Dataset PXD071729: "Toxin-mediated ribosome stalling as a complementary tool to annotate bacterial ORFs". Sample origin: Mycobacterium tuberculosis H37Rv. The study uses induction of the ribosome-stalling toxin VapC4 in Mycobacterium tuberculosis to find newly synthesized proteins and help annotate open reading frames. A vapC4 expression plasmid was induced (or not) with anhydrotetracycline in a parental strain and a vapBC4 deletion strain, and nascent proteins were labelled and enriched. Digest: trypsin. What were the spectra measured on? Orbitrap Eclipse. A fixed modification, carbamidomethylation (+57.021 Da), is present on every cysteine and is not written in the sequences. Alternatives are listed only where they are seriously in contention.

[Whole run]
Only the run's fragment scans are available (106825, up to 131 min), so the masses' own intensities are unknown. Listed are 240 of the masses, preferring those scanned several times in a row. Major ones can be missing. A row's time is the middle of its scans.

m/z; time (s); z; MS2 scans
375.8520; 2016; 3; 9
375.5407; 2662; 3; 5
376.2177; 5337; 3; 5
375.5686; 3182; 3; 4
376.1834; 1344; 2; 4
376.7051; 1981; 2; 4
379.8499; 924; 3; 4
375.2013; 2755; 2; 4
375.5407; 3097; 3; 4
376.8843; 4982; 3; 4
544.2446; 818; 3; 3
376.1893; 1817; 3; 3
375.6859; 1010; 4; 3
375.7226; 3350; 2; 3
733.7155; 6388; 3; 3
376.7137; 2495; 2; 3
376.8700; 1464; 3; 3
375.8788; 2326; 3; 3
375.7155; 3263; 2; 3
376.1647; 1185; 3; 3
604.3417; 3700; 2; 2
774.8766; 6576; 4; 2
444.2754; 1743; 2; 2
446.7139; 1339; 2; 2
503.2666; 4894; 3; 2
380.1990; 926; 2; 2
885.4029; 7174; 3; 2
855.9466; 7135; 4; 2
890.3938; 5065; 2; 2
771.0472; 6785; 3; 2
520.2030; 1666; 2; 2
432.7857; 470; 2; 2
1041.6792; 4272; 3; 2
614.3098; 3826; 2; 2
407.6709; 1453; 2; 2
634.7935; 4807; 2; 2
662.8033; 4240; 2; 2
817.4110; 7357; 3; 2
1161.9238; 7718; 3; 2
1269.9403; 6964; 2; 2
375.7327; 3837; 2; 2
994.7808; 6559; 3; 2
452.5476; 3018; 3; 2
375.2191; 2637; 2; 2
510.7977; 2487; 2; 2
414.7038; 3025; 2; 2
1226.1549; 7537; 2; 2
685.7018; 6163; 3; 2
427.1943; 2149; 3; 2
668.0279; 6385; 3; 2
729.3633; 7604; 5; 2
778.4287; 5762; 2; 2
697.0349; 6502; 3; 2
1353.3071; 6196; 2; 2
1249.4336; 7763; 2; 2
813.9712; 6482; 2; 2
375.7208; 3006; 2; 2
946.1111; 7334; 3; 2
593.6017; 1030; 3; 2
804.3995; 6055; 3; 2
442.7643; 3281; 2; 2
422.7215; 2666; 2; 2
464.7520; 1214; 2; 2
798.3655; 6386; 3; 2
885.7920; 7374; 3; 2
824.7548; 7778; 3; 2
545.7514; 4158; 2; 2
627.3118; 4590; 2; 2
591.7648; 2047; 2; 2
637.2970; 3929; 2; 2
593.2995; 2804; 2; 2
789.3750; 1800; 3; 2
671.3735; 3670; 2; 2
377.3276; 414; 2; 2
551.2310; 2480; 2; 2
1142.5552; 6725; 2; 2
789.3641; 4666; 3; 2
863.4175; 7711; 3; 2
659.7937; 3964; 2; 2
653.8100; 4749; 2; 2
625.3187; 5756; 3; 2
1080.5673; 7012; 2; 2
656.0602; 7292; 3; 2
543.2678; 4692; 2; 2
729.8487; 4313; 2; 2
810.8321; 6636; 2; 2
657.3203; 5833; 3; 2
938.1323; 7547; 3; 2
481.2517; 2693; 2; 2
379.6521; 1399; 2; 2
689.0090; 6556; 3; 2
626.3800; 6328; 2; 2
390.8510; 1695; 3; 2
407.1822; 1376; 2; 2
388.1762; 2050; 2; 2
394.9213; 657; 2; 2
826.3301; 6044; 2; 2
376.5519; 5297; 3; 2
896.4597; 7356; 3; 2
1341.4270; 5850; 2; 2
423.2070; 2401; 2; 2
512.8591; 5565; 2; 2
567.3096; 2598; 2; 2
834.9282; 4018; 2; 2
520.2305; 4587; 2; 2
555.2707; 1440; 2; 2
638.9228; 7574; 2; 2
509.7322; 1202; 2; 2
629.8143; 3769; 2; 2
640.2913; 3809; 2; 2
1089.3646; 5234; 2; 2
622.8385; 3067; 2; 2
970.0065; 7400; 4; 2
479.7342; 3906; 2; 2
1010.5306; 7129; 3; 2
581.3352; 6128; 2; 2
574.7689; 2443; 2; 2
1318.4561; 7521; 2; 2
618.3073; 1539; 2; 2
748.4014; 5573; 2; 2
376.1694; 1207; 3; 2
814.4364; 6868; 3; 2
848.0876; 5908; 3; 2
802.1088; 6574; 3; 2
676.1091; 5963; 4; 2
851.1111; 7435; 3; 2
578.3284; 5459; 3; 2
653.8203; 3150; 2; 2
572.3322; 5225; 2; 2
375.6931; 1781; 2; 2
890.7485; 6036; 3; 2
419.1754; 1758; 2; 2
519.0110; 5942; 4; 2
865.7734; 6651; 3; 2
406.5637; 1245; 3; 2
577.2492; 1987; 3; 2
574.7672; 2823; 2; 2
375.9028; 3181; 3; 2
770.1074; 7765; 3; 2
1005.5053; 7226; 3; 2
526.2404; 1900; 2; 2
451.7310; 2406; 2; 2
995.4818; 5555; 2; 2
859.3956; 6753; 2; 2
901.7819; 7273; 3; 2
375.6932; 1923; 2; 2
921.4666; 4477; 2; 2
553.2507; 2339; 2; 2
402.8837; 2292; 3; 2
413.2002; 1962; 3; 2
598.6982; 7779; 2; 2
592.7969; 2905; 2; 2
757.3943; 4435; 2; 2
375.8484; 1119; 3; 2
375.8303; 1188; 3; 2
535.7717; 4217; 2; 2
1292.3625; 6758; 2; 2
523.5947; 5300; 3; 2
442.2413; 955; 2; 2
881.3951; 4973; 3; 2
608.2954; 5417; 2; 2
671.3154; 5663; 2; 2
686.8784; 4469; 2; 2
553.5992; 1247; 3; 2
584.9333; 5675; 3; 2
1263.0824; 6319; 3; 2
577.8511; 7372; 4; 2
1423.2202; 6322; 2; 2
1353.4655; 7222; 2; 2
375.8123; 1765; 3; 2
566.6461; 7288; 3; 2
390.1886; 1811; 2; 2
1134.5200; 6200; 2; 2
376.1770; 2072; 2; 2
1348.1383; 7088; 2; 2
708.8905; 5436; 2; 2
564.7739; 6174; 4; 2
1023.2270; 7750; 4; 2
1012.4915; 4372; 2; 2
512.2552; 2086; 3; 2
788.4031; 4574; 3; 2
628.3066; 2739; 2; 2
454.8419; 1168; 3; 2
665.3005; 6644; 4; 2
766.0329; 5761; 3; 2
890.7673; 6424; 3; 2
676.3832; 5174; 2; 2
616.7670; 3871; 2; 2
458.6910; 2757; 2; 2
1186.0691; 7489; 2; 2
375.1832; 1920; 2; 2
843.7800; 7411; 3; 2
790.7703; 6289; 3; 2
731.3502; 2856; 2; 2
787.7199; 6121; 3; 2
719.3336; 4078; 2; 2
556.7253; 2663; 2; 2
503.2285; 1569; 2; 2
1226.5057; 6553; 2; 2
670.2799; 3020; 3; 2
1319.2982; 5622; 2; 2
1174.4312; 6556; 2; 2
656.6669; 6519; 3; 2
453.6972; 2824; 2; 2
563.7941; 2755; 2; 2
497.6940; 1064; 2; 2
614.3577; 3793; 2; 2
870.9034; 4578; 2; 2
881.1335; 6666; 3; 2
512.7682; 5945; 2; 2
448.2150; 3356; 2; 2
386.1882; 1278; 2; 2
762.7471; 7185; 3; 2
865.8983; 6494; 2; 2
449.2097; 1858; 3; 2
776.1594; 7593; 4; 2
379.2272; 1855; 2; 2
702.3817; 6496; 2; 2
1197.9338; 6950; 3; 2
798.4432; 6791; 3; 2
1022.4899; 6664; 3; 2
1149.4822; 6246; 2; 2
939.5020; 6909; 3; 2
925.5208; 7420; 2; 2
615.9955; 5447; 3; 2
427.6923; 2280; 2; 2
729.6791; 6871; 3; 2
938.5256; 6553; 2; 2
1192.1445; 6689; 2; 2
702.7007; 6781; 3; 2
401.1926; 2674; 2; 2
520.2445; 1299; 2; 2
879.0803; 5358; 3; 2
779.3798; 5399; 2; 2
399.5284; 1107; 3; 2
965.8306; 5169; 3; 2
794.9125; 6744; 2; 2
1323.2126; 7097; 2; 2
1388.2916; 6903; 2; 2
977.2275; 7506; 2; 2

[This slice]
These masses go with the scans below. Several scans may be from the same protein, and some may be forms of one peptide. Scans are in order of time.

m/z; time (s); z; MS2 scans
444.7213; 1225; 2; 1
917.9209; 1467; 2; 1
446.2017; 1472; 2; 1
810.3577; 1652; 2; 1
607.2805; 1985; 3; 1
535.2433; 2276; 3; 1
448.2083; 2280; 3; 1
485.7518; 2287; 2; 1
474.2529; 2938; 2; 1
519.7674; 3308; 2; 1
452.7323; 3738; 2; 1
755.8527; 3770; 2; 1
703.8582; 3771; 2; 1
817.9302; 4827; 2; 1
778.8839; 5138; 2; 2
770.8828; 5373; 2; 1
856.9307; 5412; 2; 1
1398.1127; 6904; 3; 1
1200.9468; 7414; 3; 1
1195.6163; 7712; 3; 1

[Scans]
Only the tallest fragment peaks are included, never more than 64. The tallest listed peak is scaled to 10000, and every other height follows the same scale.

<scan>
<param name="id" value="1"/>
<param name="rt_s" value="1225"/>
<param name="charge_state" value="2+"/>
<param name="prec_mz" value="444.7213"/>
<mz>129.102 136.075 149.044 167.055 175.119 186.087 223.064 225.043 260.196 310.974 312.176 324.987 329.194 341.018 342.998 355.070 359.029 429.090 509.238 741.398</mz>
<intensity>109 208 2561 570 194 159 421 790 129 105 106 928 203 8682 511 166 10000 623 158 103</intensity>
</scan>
Explained peaks:
175.119: y1+ +R
329.194: y3+ +GP
741.398: y7+
Leading candidate: M[Oxidation]GQQVGPR
Match probability: 90%
Protein: aldehyde dehydrogenase (NAD(+)) (pcd, L7N650)

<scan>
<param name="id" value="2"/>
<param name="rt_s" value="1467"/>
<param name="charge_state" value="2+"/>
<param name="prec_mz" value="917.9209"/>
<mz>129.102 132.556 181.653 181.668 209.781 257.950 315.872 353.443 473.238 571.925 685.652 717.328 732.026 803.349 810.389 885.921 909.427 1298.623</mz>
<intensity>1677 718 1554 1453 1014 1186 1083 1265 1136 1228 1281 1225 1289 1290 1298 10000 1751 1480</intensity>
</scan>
Explained peaks:
717.328: y14++
473.238: b5+
803.349: b9+
885.921: parent-CH4SO++
Leading candidate: SKGEAGTGDVSNATTHM[Oxidation]R
Match probability: 60%
Protein: Pyridoxal 5'-phosphate synthase subunit PdxS (pdxS, P9WII9), if the peptide is right

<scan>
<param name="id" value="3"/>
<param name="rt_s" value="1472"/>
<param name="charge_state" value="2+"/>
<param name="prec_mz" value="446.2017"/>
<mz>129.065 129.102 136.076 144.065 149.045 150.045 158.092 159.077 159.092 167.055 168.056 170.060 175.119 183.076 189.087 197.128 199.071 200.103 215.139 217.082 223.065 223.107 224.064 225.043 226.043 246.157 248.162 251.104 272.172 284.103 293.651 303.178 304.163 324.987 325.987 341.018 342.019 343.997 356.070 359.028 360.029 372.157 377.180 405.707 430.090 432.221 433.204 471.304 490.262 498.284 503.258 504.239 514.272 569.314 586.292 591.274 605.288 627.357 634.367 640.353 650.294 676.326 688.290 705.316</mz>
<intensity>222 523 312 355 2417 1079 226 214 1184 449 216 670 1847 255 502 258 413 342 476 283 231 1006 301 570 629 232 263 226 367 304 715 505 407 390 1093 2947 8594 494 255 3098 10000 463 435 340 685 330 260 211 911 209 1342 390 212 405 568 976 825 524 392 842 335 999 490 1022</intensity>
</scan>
Explained peaks:
175.119: y1+ +R
304.163: y2+ +E
433.204: y3+ +E
504.239: y4+ +A
591.274: y5+ +S
705.316: y6+ +N
158.092: y1-NH3+
688.290: y6-NH3+
284.103: b2-NH3+
159.092: imm(W)
Leading candidate: WNSAEER
Match probability: 90%
Protein: Histidine N-alpha-methyltransferase (egtD, P9WN47)
Likely interfering peptide: DTADISDR/2 at m/z 446.70, with b2+ 217.082, y3+ 377.180, y4+ 490.262, y5+ 605.288, y6+ 676.326

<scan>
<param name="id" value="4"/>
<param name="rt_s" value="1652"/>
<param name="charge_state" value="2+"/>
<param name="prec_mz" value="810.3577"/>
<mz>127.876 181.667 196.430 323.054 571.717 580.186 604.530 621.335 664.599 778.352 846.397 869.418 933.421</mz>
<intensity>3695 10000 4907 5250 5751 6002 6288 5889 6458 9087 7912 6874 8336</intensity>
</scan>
Explained peaks:
846.397: y7+
933.421: y8+ +S
869.418: y8-CH4SO+
Leading candidate: GEAGTGDVSNATTHM[Oxidation]R
Match probability: 60%
Protein: Pyridoxal 5'-phosphate synthase subunit PdxS (pdxS, P9WII9), if the peptide is right

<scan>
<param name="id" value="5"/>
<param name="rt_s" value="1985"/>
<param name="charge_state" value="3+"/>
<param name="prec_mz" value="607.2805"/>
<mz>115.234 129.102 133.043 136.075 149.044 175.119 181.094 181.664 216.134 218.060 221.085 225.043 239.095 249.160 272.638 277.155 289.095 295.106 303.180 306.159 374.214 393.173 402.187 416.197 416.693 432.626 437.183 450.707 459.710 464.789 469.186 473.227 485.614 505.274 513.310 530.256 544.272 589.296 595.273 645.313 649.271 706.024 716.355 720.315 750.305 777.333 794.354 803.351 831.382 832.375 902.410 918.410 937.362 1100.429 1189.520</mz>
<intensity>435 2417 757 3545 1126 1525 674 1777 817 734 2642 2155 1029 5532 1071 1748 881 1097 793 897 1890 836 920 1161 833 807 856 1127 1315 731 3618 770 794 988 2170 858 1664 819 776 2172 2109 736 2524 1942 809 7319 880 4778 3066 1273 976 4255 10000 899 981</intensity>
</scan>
Explained peaks:
175.119: y1+ +R
306.159: y2+ +M
544.272: y4+ +TH
272.638: y4++
645.313: y5+ +T
716.355: y6+ +A
831.382: y7+ +N[Deamidated]
416.197: y7++
918.410: y8+ +S
459.710: y8++
1189.520: y11+ +GDV
595.273: y11++
216.134: b2+ +SK
473.227: b5+ +GEA
530.256: b6+ +G
803.351: b9+ +TGD
402.187: b9++
902.410: b10+ +V
450.707: y8-H2O++
794.354: y16-NH3++
393.173: b9-H2O++
Leading candidate: SKGEAGTGDVSN[Deamidated]ATTHMR
Match probability: 99%
Protein: Pyridoxal 5'-phosphate synthase subunit PdxS (pdxS, P9WII9)

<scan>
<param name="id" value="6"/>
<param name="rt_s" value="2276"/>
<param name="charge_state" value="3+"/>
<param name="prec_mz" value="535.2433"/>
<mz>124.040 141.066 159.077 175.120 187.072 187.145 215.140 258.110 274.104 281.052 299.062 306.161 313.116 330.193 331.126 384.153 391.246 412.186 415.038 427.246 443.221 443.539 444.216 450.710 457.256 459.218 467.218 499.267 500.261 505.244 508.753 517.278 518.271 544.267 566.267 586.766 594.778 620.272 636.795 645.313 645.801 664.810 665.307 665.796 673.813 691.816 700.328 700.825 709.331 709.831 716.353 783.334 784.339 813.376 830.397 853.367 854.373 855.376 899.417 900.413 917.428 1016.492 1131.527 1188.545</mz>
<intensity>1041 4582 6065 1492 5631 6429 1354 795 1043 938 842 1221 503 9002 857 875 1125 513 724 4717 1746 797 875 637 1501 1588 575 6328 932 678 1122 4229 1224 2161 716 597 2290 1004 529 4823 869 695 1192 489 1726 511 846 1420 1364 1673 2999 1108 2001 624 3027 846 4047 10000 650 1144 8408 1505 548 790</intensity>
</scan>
Compared with scan 5, the neutral mass is about 216.11 Da lighter. Recurring here: scan 5's y1+, y2+, y4+, y5+ and y6+.
Explained peaks:
175.120: y1+ +R
306.161: y2+ +M
443.221: y3+ +H
544.267: y4+ +T
645.313: y5+ +T
716.353: y6+ +A
830.397: y7+ +N
917.428: y8+ +S
459.218: y8++
1016.492: y9+ +V
508.753: y9++
1131.527: y10+ +D
566.267: y10++
1188.545: y11+ +G
594.778: y11++
673.813: y13++ +GT
709.331: y14++ +A
187.072: b2+ +GE
258.110: b3+ +A
813.376: y7-NH3+
899.417: y8-H2O+
450.710: y8-NH3++
664.810: y13-H2O++
700.328: y14-H2O++
159.077: a2+
274.104: int. TGD
331.126: int. GTGD
700.825: y14-H2O++ 13C
709.831: y14++ 13C
Leading candidate: GEAGTGDVSNATTHMR
Match probability: 99%
Protein: Pyridoxal 5'-phosphate synthase subunit PdxS (pdxS, P9WII9)

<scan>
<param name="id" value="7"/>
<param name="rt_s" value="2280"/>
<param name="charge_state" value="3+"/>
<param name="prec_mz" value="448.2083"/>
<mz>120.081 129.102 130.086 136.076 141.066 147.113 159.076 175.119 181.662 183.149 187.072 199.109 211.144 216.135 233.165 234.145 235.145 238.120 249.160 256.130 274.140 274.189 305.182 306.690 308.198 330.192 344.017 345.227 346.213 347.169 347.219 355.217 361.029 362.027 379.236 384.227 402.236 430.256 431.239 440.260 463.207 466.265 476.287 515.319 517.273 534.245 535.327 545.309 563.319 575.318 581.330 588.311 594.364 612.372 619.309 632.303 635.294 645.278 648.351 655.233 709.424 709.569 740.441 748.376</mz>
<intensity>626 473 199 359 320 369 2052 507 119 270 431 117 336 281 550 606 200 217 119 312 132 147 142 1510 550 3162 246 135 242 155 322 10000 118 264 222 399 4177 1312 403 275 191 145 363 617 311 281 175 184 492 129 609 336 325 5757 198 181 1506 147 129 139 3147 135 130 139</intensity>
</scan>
Explained peaks: -
Leading candidate: no peptide assigned
Several fragments fit a peptide of similar m/z: DAPPLPASK/2 at m/z 448.25, with y1+ 147.113, b2+ 187.072, y2+ 234.145, y3+ 305.182, y4+ 402.236, y5+ 515.319, y6+ 612.372, y7+ 709.424

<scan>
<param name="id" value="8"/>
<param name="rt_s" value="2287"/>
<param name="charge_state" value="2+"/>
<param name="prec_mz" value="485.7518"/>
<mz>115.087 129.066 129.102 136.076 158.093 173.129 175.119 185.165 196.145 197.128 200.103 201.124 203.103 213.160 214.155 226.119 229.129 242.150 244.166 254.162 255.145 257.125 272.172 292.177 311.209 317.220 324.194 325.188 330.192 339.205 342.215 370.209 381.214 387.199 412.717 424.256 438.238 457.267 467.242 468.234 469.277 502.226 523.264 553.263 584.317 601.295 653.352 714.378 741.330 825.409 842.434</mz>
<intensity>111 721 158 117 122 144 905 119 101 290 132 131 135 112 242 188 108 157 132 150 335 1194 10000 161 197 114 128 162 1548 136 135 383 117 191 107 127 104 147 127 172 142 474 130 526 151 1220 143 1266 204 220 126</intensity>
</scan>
Explained peaks:
175.119: y1+ +R
272.172: y2+ +P
387.199: y3+ +D
502.226: y4+ +D
601.295: y5+ +V
714.378: y6+ +L
842.434: y7+ +Q
129.066: b2+ +GA
257.125: b3+ +Q
370.209: b4+ +L
469.277: b5+ +V
158.093: y1-NH3+
254.162: y2-H2O+
255.145: y2-NH3+
825.409: y7-NH3+
412.717: y7-H2O++
229.129: a3+
342.215: a4+
185.165: int. LV-CO
200.103: int. AQ
213.160: int. LV
214.155: int. QL-CO
242.150: int. QL
Leading candidate: GAQLVDDPR
Match probability: 99%
Protein: aldehyde dehydrogenase (NAD(+)) (pcd, L7N650)

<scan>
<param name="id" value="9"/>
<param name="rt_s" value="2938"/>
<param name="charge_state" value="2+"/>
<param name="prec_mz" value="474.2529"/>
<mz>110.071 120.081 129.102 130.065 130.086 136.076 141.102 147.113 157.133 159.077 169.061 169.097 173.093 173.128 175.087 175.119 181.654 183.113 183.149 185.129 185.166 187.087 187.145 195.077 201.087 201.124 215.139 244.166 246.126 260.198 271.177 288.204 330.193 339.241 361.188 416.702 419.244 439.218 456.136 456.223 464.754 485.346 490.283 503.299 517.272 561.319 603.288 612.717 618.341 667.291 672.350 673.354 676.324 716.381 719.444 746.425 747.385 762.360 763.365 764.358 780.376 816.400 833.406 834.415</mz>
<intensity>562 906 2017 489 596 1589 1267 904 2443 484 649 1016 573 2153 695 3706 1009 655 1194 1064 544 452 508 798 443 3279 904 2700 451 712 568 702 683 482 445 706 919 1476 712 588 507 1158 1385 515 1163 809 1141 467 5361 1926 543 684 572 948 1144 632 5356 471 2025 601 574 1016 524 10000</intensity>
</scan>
Explained peaks:
175.119: y1+ +R
288.204: y2+ +I
419.244: y3+ +M
490.283: y4+ +A
561.319: y5+ +A
618.341: y6+ +G
747.385: y7+ +E
834.415: y8+ +S
201.124: b2+ +IS
271.177: y2-NH3+
816.400: y8-H2O+
183.113: b2-H2O+
173.128: a2+
Leading candidate: ISEGAAMIR
Match probability: 99%
Protein: Pyridoxal 5'-phosphate synthase subunit PdxS (pdxS, P9WII9)

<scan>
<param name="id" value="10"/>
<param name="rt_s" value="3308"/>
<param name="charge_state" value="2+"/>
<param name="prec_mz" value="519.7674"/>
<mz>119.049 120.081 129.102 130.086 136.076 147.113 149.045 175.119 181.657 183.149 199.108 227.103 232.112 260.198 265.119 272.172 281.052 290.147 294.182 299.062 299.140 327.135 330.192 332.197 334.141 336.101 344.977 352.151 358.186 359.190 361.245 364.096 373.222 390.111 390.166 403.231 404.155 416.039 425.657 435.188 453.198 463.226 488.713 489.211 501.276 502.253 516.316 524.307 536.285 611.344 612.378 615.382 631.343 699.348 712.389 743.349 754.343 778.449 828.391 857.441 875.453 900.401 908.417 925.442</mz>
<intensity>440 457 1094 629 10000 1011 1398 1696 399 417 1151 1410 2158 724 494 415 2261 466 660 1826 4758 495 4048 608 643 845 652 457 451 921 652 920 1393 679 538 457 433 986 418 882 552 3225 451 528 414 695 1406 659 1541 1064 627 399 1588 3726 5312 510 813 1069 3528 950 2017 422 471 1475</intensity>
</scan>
Explained peaks:
175.119: y1+ +R
373.222: y3+ +PT
536.285: y4+ +Y
699.348: y5+ +Y
828.391: y6+ +E
925.442: y7+ +P
463.226: y7++
908.417: y7-NH3+
183.149: a2+
390.166: int. PEY
136.076: imm(Y)
Leading candidate: LPEYYPTR
Match probability: 99%
Protein: Histidine N-alpha-methyltransferase (egtD, P9WN47)
Likely interfering peptide: YYTSYTLK/2 at m/z 519.76, with y1+ 147.113, y2+ 260.198, b2+ 327.135, y3+ 361.245, y4+ 524.307, y5+ 611.344, y6+ 712.389, y7+ 875.453

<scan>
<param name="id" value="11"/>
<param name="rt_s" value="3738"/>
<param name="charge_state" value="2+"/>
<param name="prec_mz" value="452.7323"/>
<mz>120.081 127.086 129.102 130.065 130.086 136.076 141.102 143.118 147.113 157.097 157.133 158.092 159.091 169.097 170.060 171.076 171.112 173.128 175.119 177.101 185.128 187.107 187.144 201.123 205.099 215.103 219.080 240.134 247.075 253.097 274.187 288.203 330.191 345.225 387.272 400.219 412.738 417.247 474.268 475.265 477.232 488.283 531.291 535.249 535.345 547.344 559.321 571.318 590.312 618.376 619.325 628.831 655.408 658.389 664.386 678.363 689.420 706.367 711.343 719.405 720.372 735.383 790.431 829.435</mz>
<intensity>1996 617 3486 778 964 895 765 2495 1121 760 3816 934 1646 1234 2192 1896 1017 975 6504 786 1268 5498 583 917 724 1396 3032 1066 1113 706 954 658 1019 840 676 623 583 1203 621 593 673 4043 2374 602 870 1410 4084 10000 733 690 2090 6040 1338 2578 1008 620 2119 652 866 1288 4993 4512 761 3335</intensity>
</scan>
Explained peaks:
175.119: y1+ +R
417.247: y3+ +LE
488.283: y4+ +A
559.321: y5+ +A
658.389: y6+ +V
247.075: b2+ +DM
158.092: y1-NH3+
400.219: y3-NH3+
219.080: a2+
Leading candidate: DMVAALER
Match probability: 99%
Protein: aldehyde dehydrogenase (NAD(+)) (pcd, L7N650)

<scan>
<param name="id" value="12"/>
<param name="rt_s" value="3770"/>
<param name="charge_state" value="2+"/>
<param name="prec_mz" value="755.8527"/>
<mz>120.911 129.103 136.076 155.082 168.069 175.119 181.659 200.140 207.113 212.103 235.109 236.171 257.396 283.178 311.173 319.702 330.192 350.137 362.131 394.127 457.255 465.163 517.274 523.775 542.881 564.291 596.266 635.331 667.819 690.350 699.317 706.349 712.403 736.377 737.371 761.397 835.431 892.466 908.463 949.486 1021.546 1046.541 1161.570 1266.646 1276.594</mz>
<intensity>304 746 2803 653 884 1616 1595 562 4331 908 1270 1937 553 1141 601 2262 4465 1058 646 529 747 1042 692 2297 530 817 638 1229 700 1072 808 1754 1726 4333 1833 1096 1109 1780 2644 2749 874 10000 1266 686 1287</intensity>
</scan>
Explained peaks:
175.119: y1+ +R
564.291: y4+ +QFN
635.331: y5+ +A
736.377: y6+ +T
892.466: y8+ +GV
949.486: y9+ +G
1046.541: y10+ +P
523.775: y10++
1161.570: y11+ +D
1276.594: y12+ +D
235.109: b2+ +AY
350.137: b3+ +D
465.163: b4+ +D
207.113: a2+
155.082: int. PG
212.103: int. PGG
311.173: int. PGGV
394.127: int. YDD
136.076: imm(Y)
Leading candidate: AYDDPGGVTAQFNR
Match probability: 99%
Protein: Histidine N-alpha-methyltransferase (egtD, P9WN47)

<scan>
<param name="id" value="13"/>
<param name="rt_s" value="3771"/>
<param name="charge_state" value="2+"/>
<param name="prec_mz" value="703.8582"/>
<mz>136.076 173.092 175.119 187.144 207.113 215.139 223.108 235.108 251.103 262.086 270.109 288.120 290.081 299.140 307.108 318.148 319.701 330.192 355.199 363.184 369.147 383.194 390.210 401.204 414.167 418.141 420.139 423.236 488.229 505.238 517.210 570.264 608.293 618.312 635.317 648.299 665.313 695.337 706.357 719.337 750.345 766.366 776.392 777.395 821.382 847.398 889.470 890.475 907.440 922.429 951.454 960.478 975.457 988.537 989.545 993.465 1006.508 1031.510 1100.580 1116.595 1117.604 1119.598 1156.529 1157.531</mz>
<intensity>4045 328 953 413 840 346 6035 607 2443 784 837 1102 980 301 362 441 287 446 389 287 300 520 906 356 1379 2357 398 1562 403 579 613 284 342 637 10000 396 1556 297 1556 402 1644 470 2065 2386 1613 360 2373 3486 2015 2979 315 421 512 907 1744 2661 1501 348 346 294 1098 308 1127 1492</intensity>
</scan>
Explained peaks:
363.184: y3+ +SEK
608.293: y6+ +SGT
665.313: y7+ +G
907.440: y9+ +EL
1006.508: y10+ +V
1119.598: y11+ +L
288.120: b3+ +ADT
401.204: b4+ +L
270.109: b3-H2O+
383.194: b4-H2O+
695.337: parent-NH3++
Leading candidate: ADTLVELGSGTSEK
Match probability: 90%
Protein: Histidine N-alpha-methyltransferase (egtD, P9WN47)
Likely interfering peptide: SYYATADPDTFR/2 at m/z 703.82, with y1+ 175.119, b2+ 251.103, b3+ 414.167, y3+ 423.236, y5+ 635.317, y6+ 750.345, y7+ 821.382, y8+ 922.429, y9+ 993.465, y10+ 1156.529

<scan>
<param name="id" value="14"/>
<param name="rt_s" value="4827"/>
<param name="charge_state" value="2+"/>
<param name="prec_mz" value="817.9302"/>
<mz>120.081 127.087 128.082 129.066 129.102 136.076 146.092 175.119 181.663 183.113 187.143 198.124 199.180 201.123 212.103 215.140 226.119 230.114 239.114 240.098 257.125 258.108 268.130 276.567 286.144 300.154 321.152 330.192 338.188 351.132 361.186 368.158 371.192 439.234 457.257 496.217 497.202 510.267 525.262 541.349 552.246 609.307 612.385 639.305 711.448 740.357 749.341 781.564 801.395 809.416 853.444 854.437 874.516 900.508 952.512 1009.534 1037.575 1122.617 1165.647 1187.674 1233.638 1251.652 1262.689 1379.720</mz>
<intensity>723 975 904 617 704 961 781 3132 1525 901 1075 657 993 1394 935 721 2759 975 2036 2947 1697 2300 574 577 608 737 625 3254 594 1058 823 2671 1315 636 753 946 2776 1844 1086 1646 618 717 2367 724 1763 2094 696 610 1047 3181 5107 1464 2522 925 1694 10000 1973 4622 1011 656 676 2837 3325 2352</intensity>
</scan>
Explained peaks:
175.119: y1+ +R
541.349: y5+
612.385: y6+ +A
711.448: y7+ +V
874.516: y8+ +Y
1037.575: y9+ +Y
1165.647: y11+ +GA
1262.689: y12+ +P
286.144: b3+ +EVG
268.130: b3-H2O+
201.123: a2+
809.416: parent-NH3++
226.119: int. PGA
552.246: int. PGAYY
136.076: imm(Y)
Leading candidate: EVGSPGAYYVAPAVVR
Match probability: 99%
Protein: aldehyde dehydrogenase (NAD(+)) (pcd, L7N650)
Likely interfering peptide: QQQELGVLTEATYR/2 at m/z 818.42, with b2+ 257.125, y4+ 510.267, y6+ 740.357, y7+ 853.444, y8+ 952.512, y9+ 1009.534, y10+ 1122.617, y11+ 1251.652, y12+ 1379.720

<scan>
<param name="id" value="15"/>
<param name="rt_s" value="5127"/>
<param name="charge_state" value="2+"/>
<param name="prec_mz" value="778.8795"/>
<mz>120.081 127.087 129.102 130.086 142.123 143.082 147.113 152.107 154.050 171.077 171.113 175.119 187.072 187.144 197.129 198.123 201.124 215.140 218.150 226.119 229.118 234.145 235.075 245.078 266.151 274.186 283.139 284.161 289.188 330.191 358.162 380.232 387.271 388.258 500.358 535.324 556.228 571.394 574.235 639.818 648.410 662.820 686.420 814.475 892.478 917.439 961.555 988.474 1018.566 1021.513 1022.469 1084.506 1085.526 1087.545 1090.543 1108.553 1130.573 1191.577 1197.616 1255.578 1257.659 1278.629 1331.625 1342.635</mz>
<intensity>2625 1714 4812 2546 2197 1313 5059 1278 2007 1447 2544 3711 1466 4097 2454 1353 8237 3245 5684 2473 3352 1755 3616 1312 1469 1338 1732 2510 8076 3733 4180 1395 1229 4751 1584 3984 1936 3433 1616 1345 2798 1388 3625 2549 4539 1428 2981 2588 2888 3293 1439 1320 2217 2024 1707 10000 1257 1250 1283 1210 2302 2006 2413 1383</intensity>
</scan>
Explained peaks:
147.113: y1+ +K
218.150: y2+ +A
289.188: y3+ +A
388.258: y4+ +V
535.324: y5+ +F
648.410: y6+ +L
892.478: y8+ +DE
1021.513: y9+ +E
1108.553: y10+ +S
1255.578: y11+ +M[Oxidation]
1342.635: y12+ +S
215.140: b2+ +LT
129.102: y1-H2O+
130.086: y1-NH3+
201.124: y2-NH3+
1090.543: y10-H2O+
1278.629: y12-CH4SO+
197.129: b2-H2O+
284.161: b3-H2O+
187.144: a2+
143.082: int. AA
171.113: int. VA
235.075: int. SM[Oxidation]
245.078: int. ED
358.162: int. DEL
120.081: imm(F)
Leading candidate: LTSM[Oxidation]SEDELFVAAK
Match probability: 99%
Protein: Pyridoxal 5'-phosphate synthase subunit PdxS (pdxS, P9WII9)

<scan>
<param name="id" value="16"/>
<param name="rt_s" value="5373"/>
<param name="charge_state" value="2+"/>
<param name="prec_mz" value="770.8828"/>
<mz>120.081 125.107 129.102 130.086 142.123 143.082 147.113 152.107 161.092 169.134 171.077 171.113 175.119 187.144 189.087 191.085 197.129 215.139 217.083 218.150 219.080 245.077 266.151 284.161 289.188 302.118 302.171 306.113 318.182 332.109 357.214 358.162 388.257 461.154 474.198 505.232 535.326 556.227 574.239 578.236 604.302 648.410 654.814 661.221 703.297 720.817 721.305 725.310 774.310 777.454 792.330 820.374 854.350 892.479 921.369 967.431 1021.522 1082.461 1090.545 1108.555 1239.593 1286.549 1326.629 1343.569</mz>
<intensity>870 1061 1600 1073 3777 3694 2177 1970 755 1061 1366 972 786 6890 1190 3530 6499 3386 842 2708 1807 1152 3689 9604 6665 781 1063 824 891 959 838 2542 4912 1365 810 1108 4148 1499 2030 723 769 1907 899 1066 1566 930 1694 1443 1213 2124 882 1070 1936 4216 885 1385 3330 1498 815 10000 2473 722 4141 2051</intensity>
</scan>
Against scan 15, this peptide measures about 15.99 Da lighter. Recurring here: scan 15's y2+, y3+, y4+, y5+, y6+, y8+, y9+ and y10+. Moved by the same mass: scan 15's y11+ to 1239.593, y12+ to 1326.629.
Explained peaks:
147.113: y1+ +K
218.150: y2+ +A
289.188: y3+ +A
388.257: y4+ +V
535.326: y5+ +F
648.410: y6+ +L
777.454: y7+ +E
892.479: y8+ +D
1021.522: y9+ +E
1108.555: y10+ +S
1239.593: y11+ +M
1326.629: y12+ +S
215.139: b2+ +LT
302.171: b3+ +S
129.102: y1-H2O+
130.086: y1-NH3+
1090.545: y10-H2O+
654.814: y12-H2O++
197.129: b2-H2O+
284.161: b3-H2O+
187.144: a2+
143.082: int. AA
161.092: int. TS-CO
171.077: int. TS-H2O
171.113: int. VA
189.087: int. TS
191.085: int. SM-CO
217.083: int. SE
219.080: int. SM
245.077: int. ED
306.113: int. SMS
318.182: int. FVA
332.109: int. SED
358.162: int. DEL
461.154: int. SEDE
505.232: int. DELF
120.081: imm(F)
Leading candidate: LTSMSEDELFVAAK
Match probability: 99%
Protein: Pyridoxal 5'-phosphate synthase subunit PdxS (pdxS, P9WII9)
Likely interfering peptide: TPGGFDIEFGCEGR/2 at m/z 771.34, with y1+ 175.119, y5+ 578.236, y6+ 725.310, y7+ 854.350, y8+ 967.431, y9+ 1082.461, y11+ 1286.549, y12+ 1343.569

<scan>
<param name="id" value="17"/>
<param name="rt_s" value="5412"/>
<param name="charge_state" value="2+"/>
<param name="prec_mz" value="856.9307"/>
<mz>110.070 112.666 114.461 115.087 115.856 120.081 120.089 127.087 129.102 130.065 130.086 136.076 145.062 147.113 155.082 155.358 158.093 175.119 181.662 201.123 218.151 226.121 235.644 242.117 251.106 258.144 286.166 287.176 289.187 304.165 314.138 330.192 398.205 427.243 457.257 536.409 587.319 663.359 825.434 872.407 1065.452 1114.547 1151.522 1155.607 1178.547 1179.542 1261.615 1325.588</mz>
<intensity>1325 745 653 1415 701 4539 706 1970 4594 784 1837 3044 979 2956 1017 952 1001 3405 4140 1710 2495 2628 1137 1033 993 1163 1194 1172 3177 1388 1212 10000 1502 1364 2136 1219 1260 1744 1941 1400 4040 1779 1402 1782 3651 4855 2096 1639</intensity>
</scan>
Against scan 15, this peptide measures about 156.10 Da heavier. The peaks in common include that scan's y1+, y2+ and y3+.
Explained peaks:
147.113: y1+ +K
218.151: y2+ +A
289.187: y3+ +A
1065.452: b9+
1178.547: b10+ +L
1325.588: b11+ +F
129.102: y1-H2O+
130.086: y1-NH3+
201.123: y2-NH3+
872.407: b8-CH4SO+
120.081: imm(F)
1179.542: b10+ 13C
Leading candidate: RLTSM[Oxidation]SEDELFVAAK
Match probability: 90%
Protein: Pyridoxal 5'-phosphate synthase subunit PdxS (pdxS, P9WII9)

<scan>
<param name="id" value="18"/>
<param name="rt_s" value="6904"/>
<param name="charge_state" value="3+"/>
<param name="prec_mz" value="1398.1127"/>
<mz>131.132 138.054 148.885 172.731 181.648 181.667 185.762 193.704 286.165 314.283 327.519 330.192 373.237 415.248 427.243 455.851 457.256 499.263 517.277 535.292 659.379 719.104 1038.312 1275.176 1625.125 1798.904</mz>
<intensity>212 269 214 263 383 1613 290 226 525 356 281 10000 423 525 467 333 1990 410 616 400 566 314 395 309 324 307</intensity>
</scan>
Explained peaks: -
Leading candidate: no confident match

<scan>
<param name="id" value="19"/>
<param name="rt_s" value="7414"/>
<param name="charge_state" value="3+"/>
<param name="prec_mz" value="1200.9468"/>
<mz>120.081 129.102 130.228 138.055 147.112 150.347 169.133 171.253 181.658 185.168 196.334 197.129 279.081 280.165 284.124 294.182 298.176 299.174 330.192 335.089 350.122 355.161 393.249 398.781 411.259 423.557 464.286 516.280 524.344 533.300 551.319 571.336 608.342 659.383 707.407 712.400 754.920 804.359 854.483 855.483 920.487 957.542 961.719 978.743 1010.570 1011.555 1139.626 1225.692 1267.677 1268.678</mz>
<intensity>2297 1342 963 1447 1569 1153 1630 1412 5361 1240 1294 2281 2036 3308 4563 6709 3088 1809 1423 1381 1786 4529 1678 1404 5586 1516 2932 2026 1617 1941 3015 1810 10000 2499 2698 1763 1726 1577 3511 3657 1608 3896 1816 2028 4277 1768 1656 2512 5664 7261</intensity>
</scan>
Explained peaks:
147.112: y1+ +K
294.182: y2+ +F
464.286: y4+ +GI
551.319: y5+ +S
608.342: y6+ +G
707.407: y7+ +V
854.483: y8+ +F
1010.570: y10+ +GV
1139.626: y11+ +E
1267.677: y13+ +GA
754.920: y15++ +QL
411.259: b4+
524.344: b5+ +L
957.542: b10+
129.102: y1-H2O+
533.300: y5-H2O+
393.249: b4-H2O+
169.133: int. PV-CO
197.129: int. PV
279.081: int. MM[Oxidation]
280.165: int. PVT-H2O
284.124: int. PAD
298.176: int. PVT
299.174: int. QLG
350.122: int. AMM[Oxidation]
355.161: int. PADA
120.081: imm(F)
855.483: y8+ 13C
1268.678: y13+ 13C
Leading candidate: LPVTLFTAGGIATPADAAMM[Oxidation]M[Oxidation]QLGAEGVFVGSGIFK
Match probability: 35%
Other candidates: LPVTLFTAGGIATPADAAM[Oxidation]MM[Oxidation]QLGAEGVFVGSGIFK (prob. 30%); LPVTLFTAGGIATPADAAM[Oxidation]M[Oxidation]MQLGAEGVFVGSGIFK (prob. 25%)
Too few site-determining ions to place the modification firmly.
Protein: Pyridoxal 5'-phosphate synthase subunit PdxS (pdxS, P9WII9)

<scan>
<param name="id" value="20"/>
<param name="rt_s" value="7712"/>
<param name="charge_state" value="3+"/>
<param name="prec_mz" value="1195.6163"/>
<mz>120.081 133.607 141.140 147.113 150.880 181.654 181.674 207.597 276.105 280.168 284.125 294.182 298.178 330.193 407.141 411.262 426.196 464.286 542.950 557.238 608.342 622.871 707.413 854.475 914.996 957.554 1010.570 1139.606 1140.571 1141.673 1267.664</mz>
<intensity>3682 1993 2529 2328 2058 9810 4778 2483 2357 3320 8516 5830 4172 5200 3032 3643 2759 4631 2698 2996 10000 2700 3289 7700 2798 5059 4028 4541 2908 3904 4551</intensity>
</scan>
Explained peaks:
147.113: y1+ +K
294.182: y2+ +F
464.286: y4+ +GI
608.342: y6+ +GS
707.413: y7+ +V
854.475: y8+ +F
1010.570: y10+ +GV
1139.606: y11+ +E
1267.664: y13+ +GA
411.262: b4+
957.554: b10+
1141.673: b12+ +IA
280.168: int. PVT-H2O
284.125: int. PAD
298.178: int. PVT
407.141: int. MM[Oxidation]Q
426.196: int. PADAA
557.238: int. PADAAM
120.081: imm(F)
Leading candidate: LPVTLFTAGGIATPADAAMMM[Oxidation]QLGAEGVFVGSGIFK
Match probability: 35%
Other candidates: LPVTLFTAGGIATPADAAMM[Oxidation]MQLGAEGVFVGSGIFK (prob. 30%); LPVTLFTAGGIATPADAAM[Oxidation]MMQLGAEGVFVGSGIFK (prob. 25%)
Too few site-determining ions to place the modification firmly.
Protein: Pyridoxal 5'-phosphate synthase subunit PdxS (pdxS, P9WII9)

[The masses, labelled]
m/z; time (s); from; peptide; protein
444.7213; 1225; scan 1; M[Oxidation]GQQVGPR; pcd
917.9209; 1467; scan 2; SKGEAGTGDVSNATTHM[Oxidation]R (uncertain); pdxS, if the peptide is right
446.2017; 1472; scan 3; WNSAEER; egtD
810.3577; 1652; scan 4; GEAGTGDVSNATTHM[Oxidation]R (uncertain); pdxS, if the peptide is right
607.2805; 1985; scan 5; SKGEAGTGDVSN[Deamidated]ATTHMR; pdxS
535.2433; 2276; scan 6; GEAGTGDVSNATTHMR; pdxS
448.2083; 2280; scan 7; unassigned; -
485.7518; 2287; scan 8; GAQLVDDPR; pcd
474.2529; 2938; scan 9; ISEGAAMIR; pdxS
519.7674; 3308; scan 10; LPEYYPTR; egtD
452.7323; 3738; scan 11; DMVAALER; pcd
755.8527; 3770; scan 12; AYDDPGGVTAQFNR; egtD
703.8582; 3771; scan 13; ADTLVELGSGTSEK; egtD
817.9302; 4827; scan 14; EVGSPGAYYVAPAVVR; pcd
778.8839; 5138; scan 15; LTSM[Oxidation]SEDELFVAAK; pdxS
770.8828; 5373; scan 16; LTSMSEDELFVAAK; pdxS
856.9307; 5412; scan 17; RLTSM[Oxidation]SEDELFVAAK; pdxS
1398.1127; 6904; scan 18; unassigned; -
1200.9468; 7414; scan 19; LPVTLFTAGGIATPADAAMM[Oxidation]M[Oxidation]QLGAEGVFVGSGIFK (site uncertain); pdxS
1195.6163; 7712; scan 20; LPVTLFTAGGIATPADAAMMM[Oxidation]QLGAEGVFVGSGIFK (site uncertain); pdxS

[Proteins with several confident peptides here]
- Scans 1, 8, 11 and 14: 4 peptides of aldehyde dehydrogenase (NAD(+)) (pcd, L7N650). These scans cover residues 214-222, 234-241, 336-343 and 358-373 of its 494 residues.
- Scans 3, 10, 12 and 13: 4 peptides of Histidine N-alpha-methyltransferase (egtD, P9WN47). These scans cover residues 53-60, 79-92, 205-218 and 243-249 of its 321 residues.
- Scans 5, 6, 9, 15, 16, 17, 19 and 20: 6 peptides of Pyridoxal 5'-phosphate synthase subunit PdxS (pdxS, P9WII9). These scans cover residues 144-170, 178-192 and 210-245 of its 299 residues. Scans 2 and 4 may belong here too.